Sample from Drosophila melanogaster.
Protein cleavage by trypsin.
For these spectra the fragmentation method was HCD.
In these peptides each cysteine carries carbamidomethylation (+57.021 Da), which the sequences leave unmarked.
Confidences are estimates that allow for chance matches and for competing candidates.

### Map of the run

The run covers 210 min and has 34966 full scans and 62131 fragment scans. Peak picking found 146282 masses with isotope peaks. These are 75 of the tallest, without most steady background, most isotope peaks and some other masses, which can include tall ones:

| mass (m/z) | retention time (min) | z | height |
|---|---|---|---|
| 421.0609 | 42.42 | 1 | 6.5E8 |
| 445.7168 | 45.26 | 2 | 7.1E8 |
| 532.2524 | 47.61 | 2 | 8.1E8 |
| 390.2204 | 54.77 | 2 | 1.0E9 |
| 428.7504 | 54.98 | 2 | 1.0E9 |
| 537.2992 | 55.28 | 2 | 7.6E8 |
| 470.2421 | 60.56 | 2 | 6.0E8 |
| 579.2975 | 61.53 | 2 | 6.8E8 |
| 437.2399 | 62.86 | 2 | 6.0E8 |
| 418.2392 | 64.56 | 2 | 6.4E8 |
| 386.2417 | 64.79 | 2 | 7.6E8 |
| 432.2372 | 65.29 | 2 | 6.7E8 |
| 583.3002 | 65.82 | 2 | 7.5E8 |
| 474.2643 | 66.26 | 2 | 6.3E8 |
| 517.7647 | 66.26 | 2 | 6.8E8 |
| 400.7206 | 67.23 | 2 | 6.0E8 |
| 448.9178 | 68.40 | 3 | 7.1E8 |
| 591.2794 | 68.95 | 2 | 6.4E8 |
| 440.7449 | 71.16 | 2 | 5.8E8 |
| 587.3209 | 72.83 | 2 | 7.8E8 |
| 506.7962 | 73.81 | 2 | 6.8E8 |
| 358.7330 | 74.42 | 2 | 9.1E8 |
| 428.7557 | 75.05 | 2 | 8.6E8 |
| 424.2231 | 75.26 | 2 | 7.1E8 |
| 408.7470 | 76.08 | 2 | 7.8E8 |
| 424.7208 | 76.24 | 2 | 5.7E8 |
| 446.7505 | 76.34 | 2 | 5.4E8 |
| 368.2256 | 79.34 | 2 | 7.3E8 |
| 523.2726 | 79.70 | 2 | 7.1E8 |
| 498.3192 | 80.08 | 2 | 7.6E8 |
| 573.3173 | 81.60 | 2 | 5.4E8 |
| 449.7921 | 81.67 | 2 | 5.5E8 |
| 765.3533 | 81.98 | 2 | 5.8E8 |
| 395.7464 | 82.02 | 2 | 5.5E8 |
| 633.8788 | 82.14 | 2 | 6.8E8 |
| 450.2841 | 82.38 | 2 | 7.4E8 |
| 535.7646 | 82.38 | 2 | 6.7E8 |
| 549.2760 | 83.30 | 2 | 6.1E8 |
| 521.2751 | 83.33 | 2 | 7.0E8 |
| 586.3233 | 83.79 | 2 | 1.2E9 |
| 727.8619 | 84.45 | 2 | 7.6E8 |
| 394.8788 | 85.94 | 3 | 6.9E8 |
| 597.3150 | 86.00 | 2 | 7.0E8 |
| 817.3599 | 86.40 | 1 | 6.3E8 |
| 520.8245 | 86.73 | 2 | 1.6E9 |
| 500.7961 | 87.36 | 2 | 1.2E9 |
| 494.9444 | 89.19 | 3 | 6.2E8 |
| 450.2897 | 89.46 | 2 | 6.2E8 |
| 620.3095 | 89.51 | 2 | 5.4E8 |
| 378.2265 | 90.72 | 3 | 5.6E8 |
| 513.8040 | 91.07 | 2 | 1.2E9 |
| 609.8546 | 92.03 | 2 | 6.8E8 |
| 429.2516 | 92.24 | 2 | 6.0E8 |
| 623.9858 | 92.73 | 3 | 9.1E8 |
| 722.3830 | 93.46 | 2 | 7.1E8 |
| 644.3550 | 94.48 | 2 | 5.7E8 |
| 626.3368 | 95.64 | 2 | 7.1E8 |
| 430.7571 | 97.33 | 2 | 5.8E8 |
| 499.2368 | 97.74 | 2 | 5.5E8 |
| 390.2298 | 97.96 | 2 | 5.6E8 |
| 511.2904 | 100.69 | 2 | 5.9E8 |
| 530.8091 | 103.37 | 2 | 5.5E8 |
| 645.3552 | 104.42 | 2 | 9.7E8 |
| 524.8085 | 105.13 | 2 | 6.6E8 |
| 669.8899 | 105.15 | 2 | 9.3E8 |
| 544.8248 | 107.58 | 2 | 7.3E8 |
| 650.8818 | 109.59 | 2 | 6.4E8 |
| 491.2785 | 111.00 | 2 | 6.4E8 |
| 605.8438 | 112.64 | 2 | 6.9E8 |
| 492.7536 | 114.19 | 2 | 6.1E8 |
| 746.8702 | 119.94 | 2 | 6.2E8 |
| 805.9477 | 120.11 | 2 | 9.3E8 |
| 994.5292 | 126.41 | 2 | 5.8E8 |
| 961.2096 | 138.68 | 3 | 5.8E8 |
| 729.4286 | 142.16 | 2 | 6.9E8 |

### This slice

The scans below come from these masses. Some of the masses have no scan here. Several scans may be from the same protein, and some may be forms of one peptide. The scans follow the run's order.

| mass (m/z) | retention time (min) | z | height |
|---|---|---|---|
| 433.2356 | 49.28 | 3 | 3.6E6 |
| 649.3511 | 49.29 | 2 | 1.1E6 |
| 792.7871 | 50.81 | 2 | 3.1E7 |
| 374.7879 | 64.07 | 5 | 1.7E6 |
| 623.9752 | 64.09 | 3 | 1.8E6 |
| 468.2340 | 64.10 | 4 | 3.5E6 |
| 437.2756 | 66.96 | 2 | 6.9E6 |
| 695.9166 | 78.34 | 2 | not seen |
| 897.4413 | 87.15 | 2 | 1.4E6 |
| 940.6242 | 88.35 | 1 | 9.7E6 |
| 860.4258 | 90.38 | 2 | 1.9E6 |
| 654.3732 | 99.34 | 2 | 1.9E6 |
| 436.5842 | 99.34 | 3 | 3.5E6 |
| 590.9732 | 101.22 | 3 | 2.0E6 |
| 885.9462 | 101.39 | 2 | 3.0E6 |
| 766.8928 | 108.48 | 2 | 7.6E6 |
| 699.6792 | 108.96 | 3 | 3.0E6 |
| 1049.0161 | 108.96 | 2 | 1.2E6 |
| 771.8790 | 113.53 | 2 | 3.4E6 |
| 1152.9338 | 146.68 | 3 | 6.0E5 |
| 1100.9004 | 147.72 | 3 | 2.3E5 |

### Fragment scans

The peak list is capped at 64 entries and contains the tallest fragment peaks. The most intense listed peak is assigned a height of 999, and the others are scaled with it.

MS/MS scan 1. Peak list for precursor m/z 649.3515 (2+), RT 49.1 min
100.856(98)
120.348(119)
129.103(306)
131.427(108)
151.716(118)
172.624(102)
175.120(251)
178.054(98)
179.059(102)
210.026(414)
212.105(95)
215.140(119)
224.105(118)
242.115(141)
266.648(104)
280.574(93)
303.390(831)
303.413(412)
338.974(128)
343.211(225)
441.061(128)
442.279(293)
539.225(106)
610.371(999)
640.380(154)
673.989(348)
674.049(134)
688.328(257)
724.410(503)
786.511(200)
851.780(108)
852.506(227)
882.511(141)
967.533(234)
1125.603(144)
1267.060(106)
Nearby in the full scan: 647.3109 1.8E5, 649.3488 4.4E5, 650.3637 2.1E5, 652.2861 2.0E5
Peak labels: [(175.120, "y1+ +R"), (442.279, "y4+ +PGL"), (610.371, "y6+ +PA"), (724.410, "y7+ +N"), (852.506, "y8+ +K"), (967.533, "y9+ +D"), (1125.603, "y11+ +SA"), (688.328, "b7+"), (242.115, "b3-H2O+")]
Top candidate: ATSADKNPAPGLR
Confidence: 99%

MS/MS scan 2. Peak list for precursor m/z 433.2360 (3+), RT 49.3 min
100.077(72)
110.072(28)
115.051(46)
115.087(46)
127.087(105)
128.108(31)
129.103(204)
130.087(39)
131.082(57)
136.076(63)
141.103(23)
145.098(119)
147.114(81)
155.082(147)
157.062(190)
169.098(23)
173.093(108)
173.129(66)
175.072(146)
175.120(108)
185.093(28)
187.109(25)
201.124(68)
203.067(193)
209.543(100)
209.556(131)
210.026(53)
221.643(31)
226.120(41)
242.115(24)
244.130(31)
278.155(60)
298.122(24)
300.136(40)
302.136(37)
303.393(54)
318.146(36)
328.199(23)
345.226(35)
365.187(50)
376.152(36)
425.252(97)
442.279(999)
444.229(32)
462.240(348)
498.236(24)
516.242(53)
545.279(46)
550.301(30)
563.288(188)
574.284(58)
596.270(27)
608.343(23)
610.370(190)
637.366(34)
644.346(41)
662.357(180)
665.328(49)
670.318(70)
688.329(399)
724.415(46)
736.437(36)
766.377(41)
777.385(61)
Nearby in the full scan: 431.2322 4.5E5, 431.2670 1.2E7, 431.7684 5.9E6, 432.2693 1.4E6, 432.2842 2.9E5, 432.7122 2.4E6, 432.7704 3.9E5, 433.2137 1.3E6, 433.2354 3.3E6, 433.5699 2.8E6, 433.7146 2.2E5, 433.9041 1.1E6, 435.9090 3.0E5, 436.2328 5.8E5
Same neutral mass as scan 1, at another charge and at about the same time. The peaks in common include scan 1's b7+, y1+, y4+, y6+ and y7+.
Peak labels: [(175.120, "y1+ +R"), (345.226, "y3+ +GL"), (442.279, "y4+ +P"), (221.643, "y4++"), (610.370, "y6+ +PA"), (724.415, "y7+ +N"), (173.093, "b2+ +AT"), (574.284, "b6+"), (688.329, "b7+ +N"), (328.199, "y3-NH3+"), (425.252, "y4-NH3+"), (155.082, "b2-H2O+"), (242.115, "b3-H2O+"), (670.318, "b7-H2O+"), (145.098, "a2+"), (141.103, "int. PA-CO"), (169.098, "int. PA"), (226.120, "int. APG"), (244.130, "int. DK")]
Top candidate: ATSADKNPAPGLR
Confidence: 99%

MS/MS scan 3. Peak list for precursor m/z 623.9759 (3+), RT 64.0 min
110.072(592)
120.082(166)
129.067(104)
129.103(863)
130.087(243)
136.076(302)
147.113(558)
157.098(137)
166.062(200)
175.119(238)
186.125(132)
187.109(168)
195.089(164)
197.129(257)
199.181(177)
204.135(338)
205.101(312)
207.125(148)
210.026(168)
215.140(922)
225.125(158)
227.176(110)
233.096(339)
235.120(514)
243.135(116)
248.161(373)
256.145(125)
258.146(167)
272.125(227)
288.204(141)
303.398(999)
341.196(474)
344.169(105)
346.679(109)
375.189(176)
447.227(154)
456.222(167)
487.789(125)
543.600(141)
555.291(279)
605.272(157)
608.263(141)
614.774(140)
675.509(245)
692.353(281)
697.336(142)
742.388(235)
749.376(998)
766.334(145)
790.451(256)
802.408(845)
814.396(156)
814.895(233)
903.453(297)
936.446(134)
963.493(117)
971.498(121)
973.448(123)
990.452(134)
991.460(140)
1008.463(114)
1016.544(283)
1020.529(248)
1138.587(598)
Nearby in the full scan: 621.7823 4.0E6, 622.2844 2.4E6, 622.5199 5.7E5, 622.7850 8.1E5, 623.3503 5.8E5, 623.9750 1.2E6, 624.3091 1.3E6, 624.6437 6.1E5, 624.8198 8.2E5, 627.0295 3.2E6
Peak labels: [(147.113, "y1+ +K"), (204.135, "y2+ +G"), (341.196, "y3+ +H"), (456.222, "y4+ +D"), (555.291, "y5+ +V"), (692.353, "y6+ +H"), (346.679, "y6++"), (749.376, "y7+ +G"), (375.189, "y7++"), (1020.529, "y10+ +GTI"), (697.336, "y13++ +CNV"), (814.396, "y15++ +PH"), (243.135, "b2+ +EL"), (1008.463, "b9+"), (129.103, "y1-H2O+"), (130.087, "y1-NH3+"), (186.125, "y2-H2O+"), (187.109, "y2-NH3+"), (225.125, "b2-H2O+"), (990.452, "b9-H2O+"), (215.140, "a2+"), (258.146, "int. VGT"), (608.263, "int. PHCNV"), (110.072, "immonium H"), (814.895, "y15++ M+1"), (991.460, "b9-H2O+ M+1")]
Top candidate: ELPHCNVGTIGHVDHGK
Confidence: 99%

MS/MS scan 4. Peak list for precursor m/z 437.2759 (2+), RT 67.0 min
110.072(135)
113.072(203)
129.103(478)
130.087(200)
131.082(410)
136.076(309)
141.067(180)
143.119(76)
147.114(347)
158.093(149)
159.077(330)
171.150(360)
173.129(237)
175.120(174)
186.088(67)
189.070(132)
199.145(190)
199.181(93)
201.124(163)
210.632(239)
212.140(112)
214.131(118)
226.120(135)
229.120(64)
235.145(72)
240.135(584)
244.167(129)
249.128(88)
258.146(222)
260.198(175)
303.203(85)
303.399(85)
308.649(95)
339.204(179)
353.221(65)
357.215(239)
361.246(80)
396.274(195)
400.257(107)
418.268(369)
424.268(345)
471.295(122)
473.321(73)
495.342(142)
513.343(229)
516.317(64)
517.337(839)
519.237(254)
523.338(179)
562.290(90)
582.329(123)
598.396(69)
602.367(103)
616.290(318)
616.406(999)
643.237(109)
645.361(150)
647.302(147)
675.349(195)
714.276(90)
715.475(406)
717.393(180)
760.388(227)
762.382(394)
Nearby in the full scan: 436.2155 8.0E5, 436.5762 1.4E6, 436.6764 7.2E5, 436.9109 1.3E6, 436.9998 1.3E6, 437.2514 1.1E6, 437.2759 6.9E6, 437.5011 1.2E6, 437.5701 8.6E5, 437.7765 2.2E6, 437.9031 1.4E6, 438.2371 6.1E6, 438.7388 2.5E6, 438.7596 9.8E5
Peak labels: [(147.114, "y1+ +K"), (260.198, "y2+ +I"), (361.246, "y3+ +T"), (418.268, "y4+ +G"), (517.337, "y5+ +V"), (616.406, "y6+ +V"), (715.475, "y7+ +V"), (159.077, "b2+ +GT"), (258.146, "b3+ +V"), (357.215, "b4+ +V"), (129.103, "y1-H2O+"), (130.087, "y1-NH3+"), (400.257, "y4-H2O+"), (201.124, "y4-NH3++"), (598.396, "y6-H2O+"), (141.067, "b2-H2O+"), (240.135, "b3-H2O+"), (339.204, "b4-H2O+"), (131.082, "a2+"), (171.150, "int. VV-CO"), (199.145, "int. VV")]
Top candidate: GTVVVGTIK
Confidence: 99%

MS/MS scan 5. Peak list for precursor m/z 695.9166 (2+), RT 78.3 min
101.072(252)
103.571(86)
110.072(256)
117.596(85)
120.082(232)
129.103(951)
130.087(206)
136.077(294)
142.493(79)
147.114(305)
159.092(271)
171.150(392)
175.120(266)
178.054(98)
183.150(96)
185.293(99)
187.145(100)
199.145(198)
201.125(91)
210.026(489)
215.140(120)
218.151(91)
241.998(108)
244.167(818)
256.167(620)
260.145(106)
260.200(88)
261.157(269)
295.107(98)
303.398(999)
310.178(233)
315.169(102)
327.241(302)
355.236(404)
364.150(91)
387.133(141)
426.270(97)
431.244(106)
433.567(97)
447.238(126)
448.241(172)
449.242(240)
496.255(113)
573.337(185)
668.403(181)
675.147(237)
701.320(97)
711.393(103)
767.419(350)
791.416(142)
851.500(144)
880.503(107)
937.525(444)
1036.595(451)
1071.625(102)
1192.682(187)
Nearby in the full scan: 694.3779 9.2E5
Peak labels: [(147.114, "y1+ +K"), (218.151, "y2+ +A"), (573.337, "y6+"), (767.419, "y8+ +GH"), (880.503, "y9+ +I"), (937.525, "y10+ +G"), (1036.595, "y11+ +V"), (1192.682, "y13+ +GV"), (199.145, "b2+ +VV"), (256.167, "b3+ +G"), (355.236, "b4+ +V"), (129.103, "y1-H2O+"), (130.087, "y1-NH3+"), (201.125, "y2-NH3+"), (171.150, "a2+"), (327.241, "a4+"), (110.072, "immonium H")]
Top candidate: VVGVVGIGHANGIAK
Confidence: 99%

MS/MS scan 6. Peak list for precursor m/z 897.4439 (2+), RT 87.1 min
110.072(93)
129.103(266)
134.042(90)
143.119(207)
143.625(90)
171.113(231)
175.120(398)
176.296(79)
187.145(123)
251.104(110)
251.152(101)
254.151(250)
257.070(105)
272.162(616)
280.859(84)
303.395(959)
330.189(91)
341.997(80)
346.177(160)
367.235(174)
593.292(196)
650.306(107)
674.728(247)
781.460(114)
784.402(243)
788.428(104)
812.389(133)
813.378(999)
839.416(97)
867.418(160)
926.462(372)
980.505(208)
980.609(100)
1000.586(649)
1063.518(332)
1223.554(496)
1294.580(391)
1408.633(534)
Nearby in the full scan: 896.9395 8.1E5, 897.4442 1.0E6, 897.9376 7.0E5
Peak labels: [(175.120, "y1+ +R"), (593.292, "y5+"), (813.378, "y7+ +GY"), (926.462, "y8+ +I"), (1063.518, "y9+ +H"), (1223.554, "y10+ +C"), (1294.580, "y11+ +A"), (1408.633, "y12+ +N"), (171.113, "b2+ +GI"), (272.162, "b3+ +T"), (867.418, "b8+"), (980.505, "b9+ +I"), (254.151, "b3-H2O+"), (367.235, "b4-H2O+"), (143.119, "a2+"), (251.104, "int. YS"), (251.152, "int. HI"), (110.072, "immonium H")]
Top candidate: GITINACHIGYSTTER via the M+1 peak
Confidence: 99%

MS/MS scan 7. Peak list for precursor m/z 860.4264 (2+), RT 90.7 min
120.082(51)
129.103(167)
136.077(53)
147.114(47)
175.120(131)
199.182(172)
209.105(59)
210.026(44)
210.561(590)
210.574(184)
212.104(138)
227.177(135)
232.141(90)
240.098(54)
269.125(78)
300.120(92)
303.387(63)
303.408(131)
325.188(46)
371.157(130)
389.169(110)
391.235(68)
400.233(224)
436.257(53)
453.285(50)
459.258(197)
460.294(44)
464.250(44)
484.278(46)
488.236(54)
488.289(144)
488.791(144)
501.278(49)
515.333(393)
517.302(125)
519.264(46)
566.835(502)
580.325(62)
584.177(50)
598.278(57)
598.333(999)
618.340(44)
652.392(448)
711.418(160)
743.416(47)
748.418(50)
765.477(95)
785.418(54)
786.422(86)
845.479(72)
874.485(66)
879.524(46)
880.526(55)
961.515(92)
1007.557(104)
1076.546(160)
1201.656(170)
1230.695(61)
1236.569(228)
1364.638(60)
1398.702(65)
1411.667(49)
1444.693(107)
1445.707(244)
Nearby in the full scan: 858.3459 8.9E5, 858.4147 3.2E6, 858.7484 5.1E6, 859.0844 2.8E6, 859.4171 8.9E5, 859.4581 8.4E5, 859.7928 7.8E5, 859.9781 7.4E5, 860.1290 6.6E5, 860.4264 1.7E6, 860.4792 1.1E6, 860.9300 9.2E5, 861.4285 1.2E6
Peak labels: [(175.120, "y1+ +R"), (400.233, "y3+ +PQ"), (501.278, "y4+ +T"), (598.333, "y5+ +P"), (711.418, "y6+ +I"), (874.485, "y7+ +Y"), (961.515, "y8+ +S"), (1076.546, "y9+ +D"), (1236.569, "y10+ +C"), (1364.638, "y11+ +Q"), (227.177, "b2+ +LL"), (484.278, "b4+ +EQ"), (580.325, "y5-H2O+"), (199.182, "a2+"), (136.077, "immonium Y")]
Top candidate: LLEQCDSYIPTPQR
Confidence: 99%

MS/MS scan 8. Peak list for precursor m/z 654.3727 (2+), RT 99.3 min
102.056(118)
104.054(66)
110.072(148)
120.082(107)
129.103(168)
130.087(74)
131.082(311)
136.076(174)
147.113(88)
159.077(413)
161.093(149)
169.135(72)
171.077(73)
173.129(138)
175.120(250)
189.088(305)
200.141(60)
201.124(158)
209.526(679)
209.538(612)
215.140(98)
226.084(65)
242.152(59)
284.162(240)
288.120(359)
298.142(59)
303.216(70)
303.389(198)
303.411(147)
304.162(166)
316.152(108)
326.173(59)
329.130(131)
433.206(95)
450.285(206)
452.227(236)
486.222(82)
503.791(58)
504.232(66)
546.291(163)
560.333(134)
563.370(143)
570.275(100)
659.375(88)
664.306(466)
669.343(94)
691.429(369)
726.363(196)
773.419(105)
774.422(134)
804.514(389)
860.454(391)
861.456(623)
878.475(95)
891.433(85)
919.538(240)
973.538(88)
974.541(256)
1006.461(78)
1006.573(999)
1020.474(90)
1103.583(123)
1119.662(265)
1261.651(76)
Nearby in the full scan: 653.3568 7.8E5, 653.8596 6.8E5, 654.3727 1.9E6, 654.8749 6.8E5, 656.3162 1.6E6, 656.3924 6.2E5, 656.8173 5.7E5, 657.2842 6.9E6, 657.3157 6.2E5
Peak labels: [(147.113, "y1+ +K"), (303.216, "y2+ +R"), (450.285, "y3+ +F"), (563.370, "y4+ +I"), (691.429, "y5+ +Q"), (804.514, "y6+ +I"), (919.538, "y7+ +D"), (1006.573, "y8+ +S"), (503.791, "y8++"), (1119.662, "y9+ +I"), (560.333, "y9++"), (189.088, "b2+ +TS"), (504.232, "b5+ +ISD"), (129.103, "y1-H2O+"), (130.087, "y1-NH3+"), (171.077, "b2-H2O+"), (284.162, "b3-H2O+"), (486.222, "b5-H2O+"), (161.093, "a2+"), (298.142, "int. ISD-H2O"), (316.152, "int. ISD"), (120.082, "immonium F")]
Top candidate: TSISDIQIFRK
Confidence: 99%

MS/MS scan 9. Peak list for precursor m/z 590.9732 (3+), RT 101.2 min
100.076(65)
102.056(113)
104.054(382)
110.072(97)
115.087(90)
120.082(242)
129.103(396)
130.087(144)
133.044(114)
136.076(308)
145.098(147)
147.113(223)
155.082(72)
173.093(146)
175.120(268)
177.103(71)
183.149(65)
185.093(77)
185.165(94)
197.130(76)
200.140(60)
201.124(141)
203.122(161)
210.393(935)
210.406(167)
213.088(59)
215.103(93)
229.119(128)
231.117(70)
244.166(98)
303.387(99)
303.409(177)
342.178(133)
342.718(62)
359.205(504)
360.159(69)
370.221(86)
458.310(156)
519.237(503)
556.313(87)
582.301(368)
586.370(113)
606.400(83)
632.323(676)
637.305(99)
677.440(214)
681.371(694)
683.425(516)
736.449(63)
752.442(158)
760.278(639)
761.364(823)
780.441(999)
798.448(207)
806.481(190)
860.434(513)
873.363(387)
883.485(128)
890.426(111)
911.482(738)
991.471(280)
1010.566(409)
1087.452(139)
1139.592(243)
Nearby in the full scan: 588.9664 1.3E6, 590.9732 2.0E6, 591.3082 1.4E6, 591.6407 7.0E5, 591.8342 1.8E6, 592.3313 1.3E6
Peak labels: [(175.120, "y1+ +R"), (359.205, "y3+ +PS"), (519.237, "y4+ +C"), (632.323, "y5+ +L"), (761.364, "y6+ +E"), (860.434, "y7+ +V"), (991.471, "y8+ +M"), (370.221, "b3+ +NVR"), (582.301, "b5+ +PD"), (681.371, "b6+ +V"), (780.441, "b7+ +V"), (911.482, "b8+ +M"), (1139.592, "b10+ +VE"), (342.178, "y3-NH3+"), (177.103, "b3-NH3++"), (752.442, "a7+"), (883.485, "a8+"), (185.093, "int. PS"), (201.124, "int. VE-CO"), (203.122, "int. VM-CO"), (213.088, "int. PD"), (215.103, "int. DV"), (229.119, "int. VE"), (231.117, "int. VM"), (360.159, "int. MVE"), (102.056, "immonium E"), (104.054, "immonium M"), (133.044, "immonium C(cam)")]
Top candidate: NVRPDVVMVELCPSR
Confidence: 99%
Probably co-isolated: ATGFEAFLAKK (2+, m/z 591.83): y1+ 147.113, b2+ 173.093, y5+ 606.400, y6+ 677.440, y7+ 806.481, y9+ 1010.566

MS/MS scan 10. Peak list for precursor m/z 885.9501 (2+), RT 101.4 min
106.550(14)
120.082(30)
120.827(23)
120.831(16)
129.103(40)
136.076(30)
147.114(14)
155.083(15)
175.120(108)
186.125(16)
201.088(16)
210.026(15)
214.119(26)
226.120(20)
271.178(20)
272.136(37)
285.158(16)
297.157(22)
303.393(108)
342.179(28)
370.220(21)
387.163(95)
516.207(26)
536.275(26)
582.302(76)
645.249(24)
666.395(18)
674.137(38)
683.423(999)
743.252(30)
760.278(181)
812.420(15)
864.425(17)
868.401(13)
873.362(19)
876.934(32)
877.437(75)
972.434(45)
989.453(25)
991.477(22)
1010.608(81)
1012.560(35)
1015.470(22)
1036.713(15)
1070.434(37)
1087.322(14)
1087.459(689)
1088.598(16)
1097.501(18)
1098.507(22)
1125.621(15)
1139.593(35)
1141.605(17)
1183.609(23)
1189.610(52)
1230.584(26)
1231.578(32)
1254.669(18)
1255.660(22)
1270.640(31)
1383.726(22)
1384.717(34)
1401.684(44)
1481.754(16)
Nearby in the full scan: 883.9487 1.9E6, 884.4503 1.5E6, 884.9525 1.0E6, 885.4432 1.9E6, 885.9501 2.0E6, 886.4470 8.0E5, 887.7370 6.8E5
Same neutral mass as scan 9, at another charge and at about the same time. Recurring here: that scan's b3+, b5+, b10+, y1+ and y8+.
Peak labels: [(175.120, "y1+ +R"), (991.477, "y8+"), (1189.610, "y10+ +VV"), (1401.684, "y12+ +PD"), (214.119, "b2+ +NV"), (370.220, "b3+ +R"), (582.302, "b5+ +PD"), (1139.593, "b10+"), (342.179, "y3-NH3+"), (186.125, "a2+"), (877.437, "prec-NH3++")]
Top candidate: NVRPDVVMVELCPSR
Confidence: 90%

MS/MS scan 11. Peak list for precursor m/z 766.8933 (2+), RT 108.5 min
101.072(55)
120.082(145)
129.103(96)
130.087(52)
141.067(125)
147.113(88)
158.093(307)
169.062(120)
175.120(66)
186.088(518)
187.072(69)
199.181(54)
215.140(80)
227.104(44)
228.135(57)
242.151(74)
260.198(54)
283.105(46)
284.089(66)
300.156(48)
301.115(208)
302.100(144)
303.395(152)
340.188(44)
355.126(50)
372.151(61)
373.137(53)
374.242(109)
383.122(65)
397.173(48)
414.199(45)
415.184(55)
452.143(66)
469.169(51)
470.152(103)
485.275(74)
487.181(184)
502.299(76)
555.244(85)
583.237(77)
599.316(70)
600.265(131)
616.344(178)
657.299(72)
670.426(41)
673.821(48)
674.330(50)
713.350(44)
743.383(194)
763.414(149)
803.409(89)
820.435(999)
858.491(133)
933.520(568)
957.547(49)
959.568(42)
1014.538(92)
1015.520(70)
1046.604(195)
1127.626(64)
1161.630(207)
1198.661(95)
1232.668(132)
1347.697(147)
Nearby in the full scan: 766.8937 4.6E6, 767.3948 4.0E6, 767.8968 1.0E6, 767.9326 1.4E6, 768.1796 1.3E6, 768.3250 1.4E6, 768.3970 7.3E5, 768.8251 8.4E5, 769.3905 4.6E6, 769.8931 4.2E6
Peak labels: [(147.113, "y1+ +K"), (260.198, "y2+ +L"), (374.242, "y3+ +N"), (502.299, "y4+ +Q"), (616.344, "y5+ +N"), (763.414, "y6+ +F"), (820.435, "y7+ +G"), (933.520, "y8+ +L"), (1046.604, "y9+ +L"), (1161.630, "y10+ +D"), (1232.668, "y11+ +A"), (1347.697, "y12+ +D"), (186.088, "b2+ +NA"), (301.115, "b3+ +D"), (372.151, "b4+ +A"), (487.181, "b5+ +D"), (600.265, "b6+ +L"), (713.350, "b7+ +L"), (129.103, "y1-H2O+"), (130.087, "y1-NH3+"), (485.275, "y4-NH3+"), (599.316, "y5-NH3+"), (803.409, "y7-NH3+"), (169.062, "b2-NH3+"), (283.105, "b3-H2O+"), (284.089, "b3-NH3+"), (355.126, "b4-NH3+"), (469.169, "b5-H2O+"), (470.152, "b5-NH3+"), (583.237, "b6-NH3+"), (158.093, "a2+"), (187.072, "int. AD"), (228.135, "int. NL"), (300.156, "int. ADL"), (302.100, "int. DAD"), (373.137, "int. ADAD"), (415.184, "int. DADL"), (101.072, "immonium Q"), (120.082, "immonium F")]
Top candidate: NADADLLGFNQNLK
Confidence: 99%

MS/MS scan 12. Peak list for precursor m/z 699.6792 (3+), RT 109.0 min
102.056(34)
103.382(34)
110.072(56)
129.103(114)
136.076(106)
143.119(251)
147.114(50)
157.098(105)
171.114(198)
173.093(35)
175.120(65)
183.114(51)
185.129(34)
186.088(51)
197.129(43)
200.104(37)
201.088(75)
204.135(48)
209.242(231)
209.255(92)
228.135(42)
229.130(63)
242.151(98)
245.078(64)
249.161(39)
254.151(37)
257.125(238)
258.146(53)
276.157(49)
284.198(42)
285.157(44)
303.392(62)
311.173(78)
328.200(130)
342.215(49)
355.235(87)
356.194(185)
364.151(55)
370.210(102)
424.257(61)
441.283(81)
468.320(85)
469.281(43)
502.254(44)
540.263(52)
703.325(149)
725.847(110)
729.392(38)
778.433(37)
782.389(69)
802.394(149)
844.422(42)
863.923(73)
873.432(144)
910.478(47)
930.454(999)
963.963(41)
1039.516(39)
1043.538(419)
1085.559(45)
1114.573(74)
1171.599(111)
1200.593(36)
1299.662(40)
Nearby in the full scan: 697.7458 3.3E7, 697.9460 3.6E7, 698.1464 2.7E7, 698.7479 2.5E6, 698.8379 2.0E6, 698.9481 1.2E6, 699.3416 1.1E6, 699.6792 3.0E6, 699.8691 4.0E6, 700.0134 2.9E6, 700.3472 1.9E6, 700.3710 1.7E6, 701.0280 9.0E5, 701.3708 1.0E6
Peak labels: [(147.114, "y1+ +K"), (276.157, "y2+ +E"), (502.254, "y4+ +PE"), (729.392, "y6+ +RA"), (844.422, "y7+ +D"), (1085.559, "y9+ +QI"), (1200.593, "y10+ +D"), (725.847, "y12++ +SY"), (782.389, "y13++ +L"), (863.923, "y14++ +Y"), (963.963, "y16++ +AE"), (171.114, "b2+ +GL"), (242.151, "b3+ +A"), (129.103, "y1-H2O+"), (258.146, "y2-H2O+"), (356.194, "y6-H2O++"), (143.119, "a2+"), (364.151, "int. AEY"), (102.056, "immonium E"), (136.076, "immonium Y")]
Top candidate: GLAEYLSYDQIDRAPEEK
Confidence: 99%

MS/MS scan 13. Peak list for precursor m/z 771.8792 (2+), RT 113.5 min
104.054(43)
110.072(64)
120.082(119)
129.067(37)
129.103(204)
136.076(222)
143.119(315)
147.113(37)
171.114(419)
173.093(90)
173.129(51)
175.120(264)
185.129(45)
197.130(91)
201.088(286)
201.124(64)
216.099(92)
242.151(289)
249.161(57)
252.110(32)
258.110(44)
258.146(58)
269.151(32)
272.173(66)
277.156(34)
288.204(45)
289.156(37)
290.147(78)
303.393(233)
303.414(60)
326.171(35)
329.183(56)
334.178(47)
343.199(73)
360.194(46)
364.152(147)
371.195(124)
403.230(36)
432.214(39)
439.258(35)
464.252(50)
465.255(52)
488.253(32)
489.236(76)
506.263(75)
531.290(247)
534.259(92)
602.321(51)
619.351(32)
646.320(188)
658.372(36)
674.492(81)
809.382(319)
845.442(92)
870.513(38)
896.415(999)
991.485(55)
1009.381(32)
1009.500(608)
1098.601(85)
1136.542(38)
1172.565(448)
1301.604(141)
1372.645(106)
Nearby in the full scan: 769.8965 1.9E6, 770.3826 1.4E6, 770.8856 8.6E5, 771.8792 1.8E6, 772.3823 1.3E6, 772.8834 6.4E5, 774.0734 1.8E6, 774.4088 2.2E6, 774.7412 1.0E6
Against scan 12, this peptide measures about 554.27 Da lighter. Shared peaks include scan 12's b2+ and b3+. Shifted by that mass: that scan's y6+ to 175.120 (y1+ here), y7+ to 290.147 (y2+ here), y9+ to 531.290 (y4+ here), y10+ to 646.320 (y5+ here).
Peak labels: [(175.120, "y1+ +R"), (290.147, "y2+ +D"), (403.230, "y3+ +I"), (531.290, "y4+ +Q"), (646.320, "y5+ +D"), (809.382, "y6+ +Y"), (896.415, "y7+ +S"), (1009.500, "y8+ +L"), (1172.565, "y9+ +Y"), (1301.604, "y10+ +E"), (1372.645, "y11+ +A"), (171.114, "b2+ +GL"), (242.151, "b3+ +A"), (371.195, "b4+ +E"), (534.259, "b5+ +Y"), (991.485, "y8-H2O+"), (143.119, "a2+"), (343.199, "a4+"), (506.263, "a5+"), (173.093, "int. AE-CO"), (173.129, "int. LS-CO"), (185.129, "int. LA"), (201.088, "int. AE"), (201.124, "int. LS"), (249.161, "int. YL-CO"), (277.156, "int. YL"), (364.152, "int. AEY"), (136.076, "immonium Y")]
Top candidate: GLAEYLSYDQIDR
Confidence: 99%

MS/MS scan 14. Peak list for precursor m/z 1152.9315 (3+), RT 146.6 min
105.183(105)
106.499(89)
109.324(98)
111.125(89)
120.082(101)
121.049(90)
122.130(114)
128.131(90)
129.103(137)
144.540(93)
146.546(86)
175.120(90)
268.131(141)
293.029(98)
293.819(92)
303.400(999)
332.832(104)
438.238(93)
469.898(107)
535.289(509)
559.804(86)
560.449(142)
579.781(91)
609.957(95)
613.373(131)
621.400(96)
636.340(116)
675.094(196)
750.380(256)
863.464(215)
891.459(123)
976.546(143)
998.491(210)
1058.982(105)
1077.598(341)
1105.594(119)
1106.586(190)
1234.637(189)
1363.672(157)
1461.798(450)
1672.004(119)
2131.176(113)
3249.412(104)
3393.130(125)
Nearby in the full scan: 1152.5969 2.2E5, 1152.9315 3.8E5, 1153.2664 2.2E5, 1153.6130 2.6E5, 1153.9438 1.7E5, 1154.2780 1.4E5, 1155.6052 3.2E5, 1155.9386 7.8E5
Peak labels: [(438.238, "y4+"), (535.289, "y5+ +P"), (636.340, "y6+ +T"), (750.380, "y7+ +N"), (863.464, "y8+ +L"), (976.546, "y9+ +L"), (1077.598, "y10+ +T"), (1461.798, "y14+"), (613.373, "b5+"), (891.459, "b7+ +YD"), (1105.594, "b9+ +TI"), (1234.637, "b10+ +E"), (1363.672, "b11+ +E"), (129.103, "y1-H2O+"), (120.082, "immonium F")]
Top candidate: REITIYDTIEEFEQNLPSTVTLLNTPFGSK via the M+1 peak
Confidence: 75%
Next best: REITIYDTIEEFEQN[Deamidated]LPSTVTLLNTPFGSK, probability 10%

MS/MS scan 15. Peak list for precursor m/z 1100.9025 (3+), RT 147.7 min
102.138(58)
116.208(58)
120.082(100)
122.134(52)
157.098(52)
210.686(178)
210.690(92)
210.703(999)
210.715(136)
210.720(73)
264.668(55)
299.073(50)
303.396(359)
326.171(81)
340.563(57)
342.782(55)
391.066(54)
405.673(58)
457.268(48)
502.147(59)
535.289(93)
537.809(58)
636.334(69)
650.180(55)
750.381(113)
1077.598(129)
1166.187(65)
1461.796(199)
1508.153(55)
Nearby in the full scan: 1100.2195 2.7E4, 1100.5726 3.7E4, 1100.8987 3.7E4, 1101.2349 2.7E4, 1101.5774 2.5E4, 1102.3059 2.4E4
Peak labels: [(535.289, "y5+"), (636.334, "y6+ +T"), (750.381, "y7+ +N"), (1077.598, "y10+ +TLL"), (1461.796, "y14+"), (457.268, "b4+"), (326.171, "b3-H2O+"), (120.082, "immonium F")]
Top candidate: EITIYDTIEEFEQNLPSTVTLLNTPFGSK via the M+1 peak
Confidence: 55%

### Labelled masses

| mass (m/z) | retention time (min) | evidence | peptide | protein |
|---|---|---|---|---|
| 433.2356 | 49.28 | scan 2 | ATSADKNPAPGLR | mEFTu2 |
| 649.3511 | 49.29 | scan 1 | ATSADKNPAPGLR | mEFTu2 |
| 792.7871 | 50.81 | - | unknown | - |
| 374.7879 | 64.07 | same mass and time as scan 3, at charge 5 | ELPHCNVGTIGHVDHGK | mEFTu2 |
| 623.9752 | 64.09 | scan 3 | ELPHCNVGTIGHVDHGK | mEFTu2 |
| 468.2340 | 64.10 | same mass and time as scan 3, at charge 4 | ELPHCNVGTIGHVDHGK | mEFTu2 |
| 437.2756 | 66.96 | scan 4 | GTVVVGTIK | mEFTu2 |
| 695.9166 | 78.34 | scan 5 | VVGVVGIGHANGIAK | Trabd |
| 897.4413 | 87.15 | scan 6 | GITINACHIGYSTTER via the M+1 peak | mEFTu2 |
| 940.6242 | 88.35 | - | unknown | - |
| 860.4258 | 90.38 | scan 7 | LLEQCDSYIPTPQR | mEFTu2 |
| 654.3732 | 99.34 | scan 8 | TSISDIQIFRK | mEFTu2 |
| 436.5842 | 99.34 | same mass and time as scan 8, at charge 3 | TSISDIQIFRK | mEFTu2 |
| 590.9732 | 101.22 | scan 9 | NVRPDVVMVELCPSR | Trabd |
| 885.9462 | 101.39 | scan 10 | NVRPDVVMVELCPSR | Trabd |
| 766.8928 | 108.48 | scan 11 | NADADLLGFNQNLK | mEFTu2 |
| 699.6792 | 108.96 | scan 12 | GLAEYLSYDQIDRAPEEK | mEFTu2 |
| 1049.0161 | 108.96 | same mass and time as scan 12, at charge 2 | GLAEYLSYDQIDRAPEEK | mEFTu2 |
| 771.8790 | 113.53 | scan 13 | GLAEYLSYDQIDR | mEFTu2 |
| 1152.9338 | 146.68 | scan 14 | REITIYDTIEEFEQNLPSTVTLLNTPFGSK via the M+1 peak (uncertain) | Trabd |
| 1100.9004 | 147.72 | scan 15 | EITIYDTIEEFEQNLPSTVTLLNTPFGSK via the M+1 peak (uncertain) | Trabd, if the peptide is right |

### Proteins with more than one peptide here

- Scans 1, 2, 3, 4, 6, 7, 8, 11, 12 and 13: 9 peptides of Elongation factor Tu, mitochondrial (mEFTu2, Q7K3V6). These scans cover residues 41-70, 85-102, 105-120, 238-251, 271-279 and 286-310 of its 456 residues.
- Scans 5, 9, 10 and 14: 3 peptides of RE12073p (Trabd, Q9VG01). These scans cover residues 223-252, 275-289 and 464-478 of its 532 residues. Scan 15 may belong here too.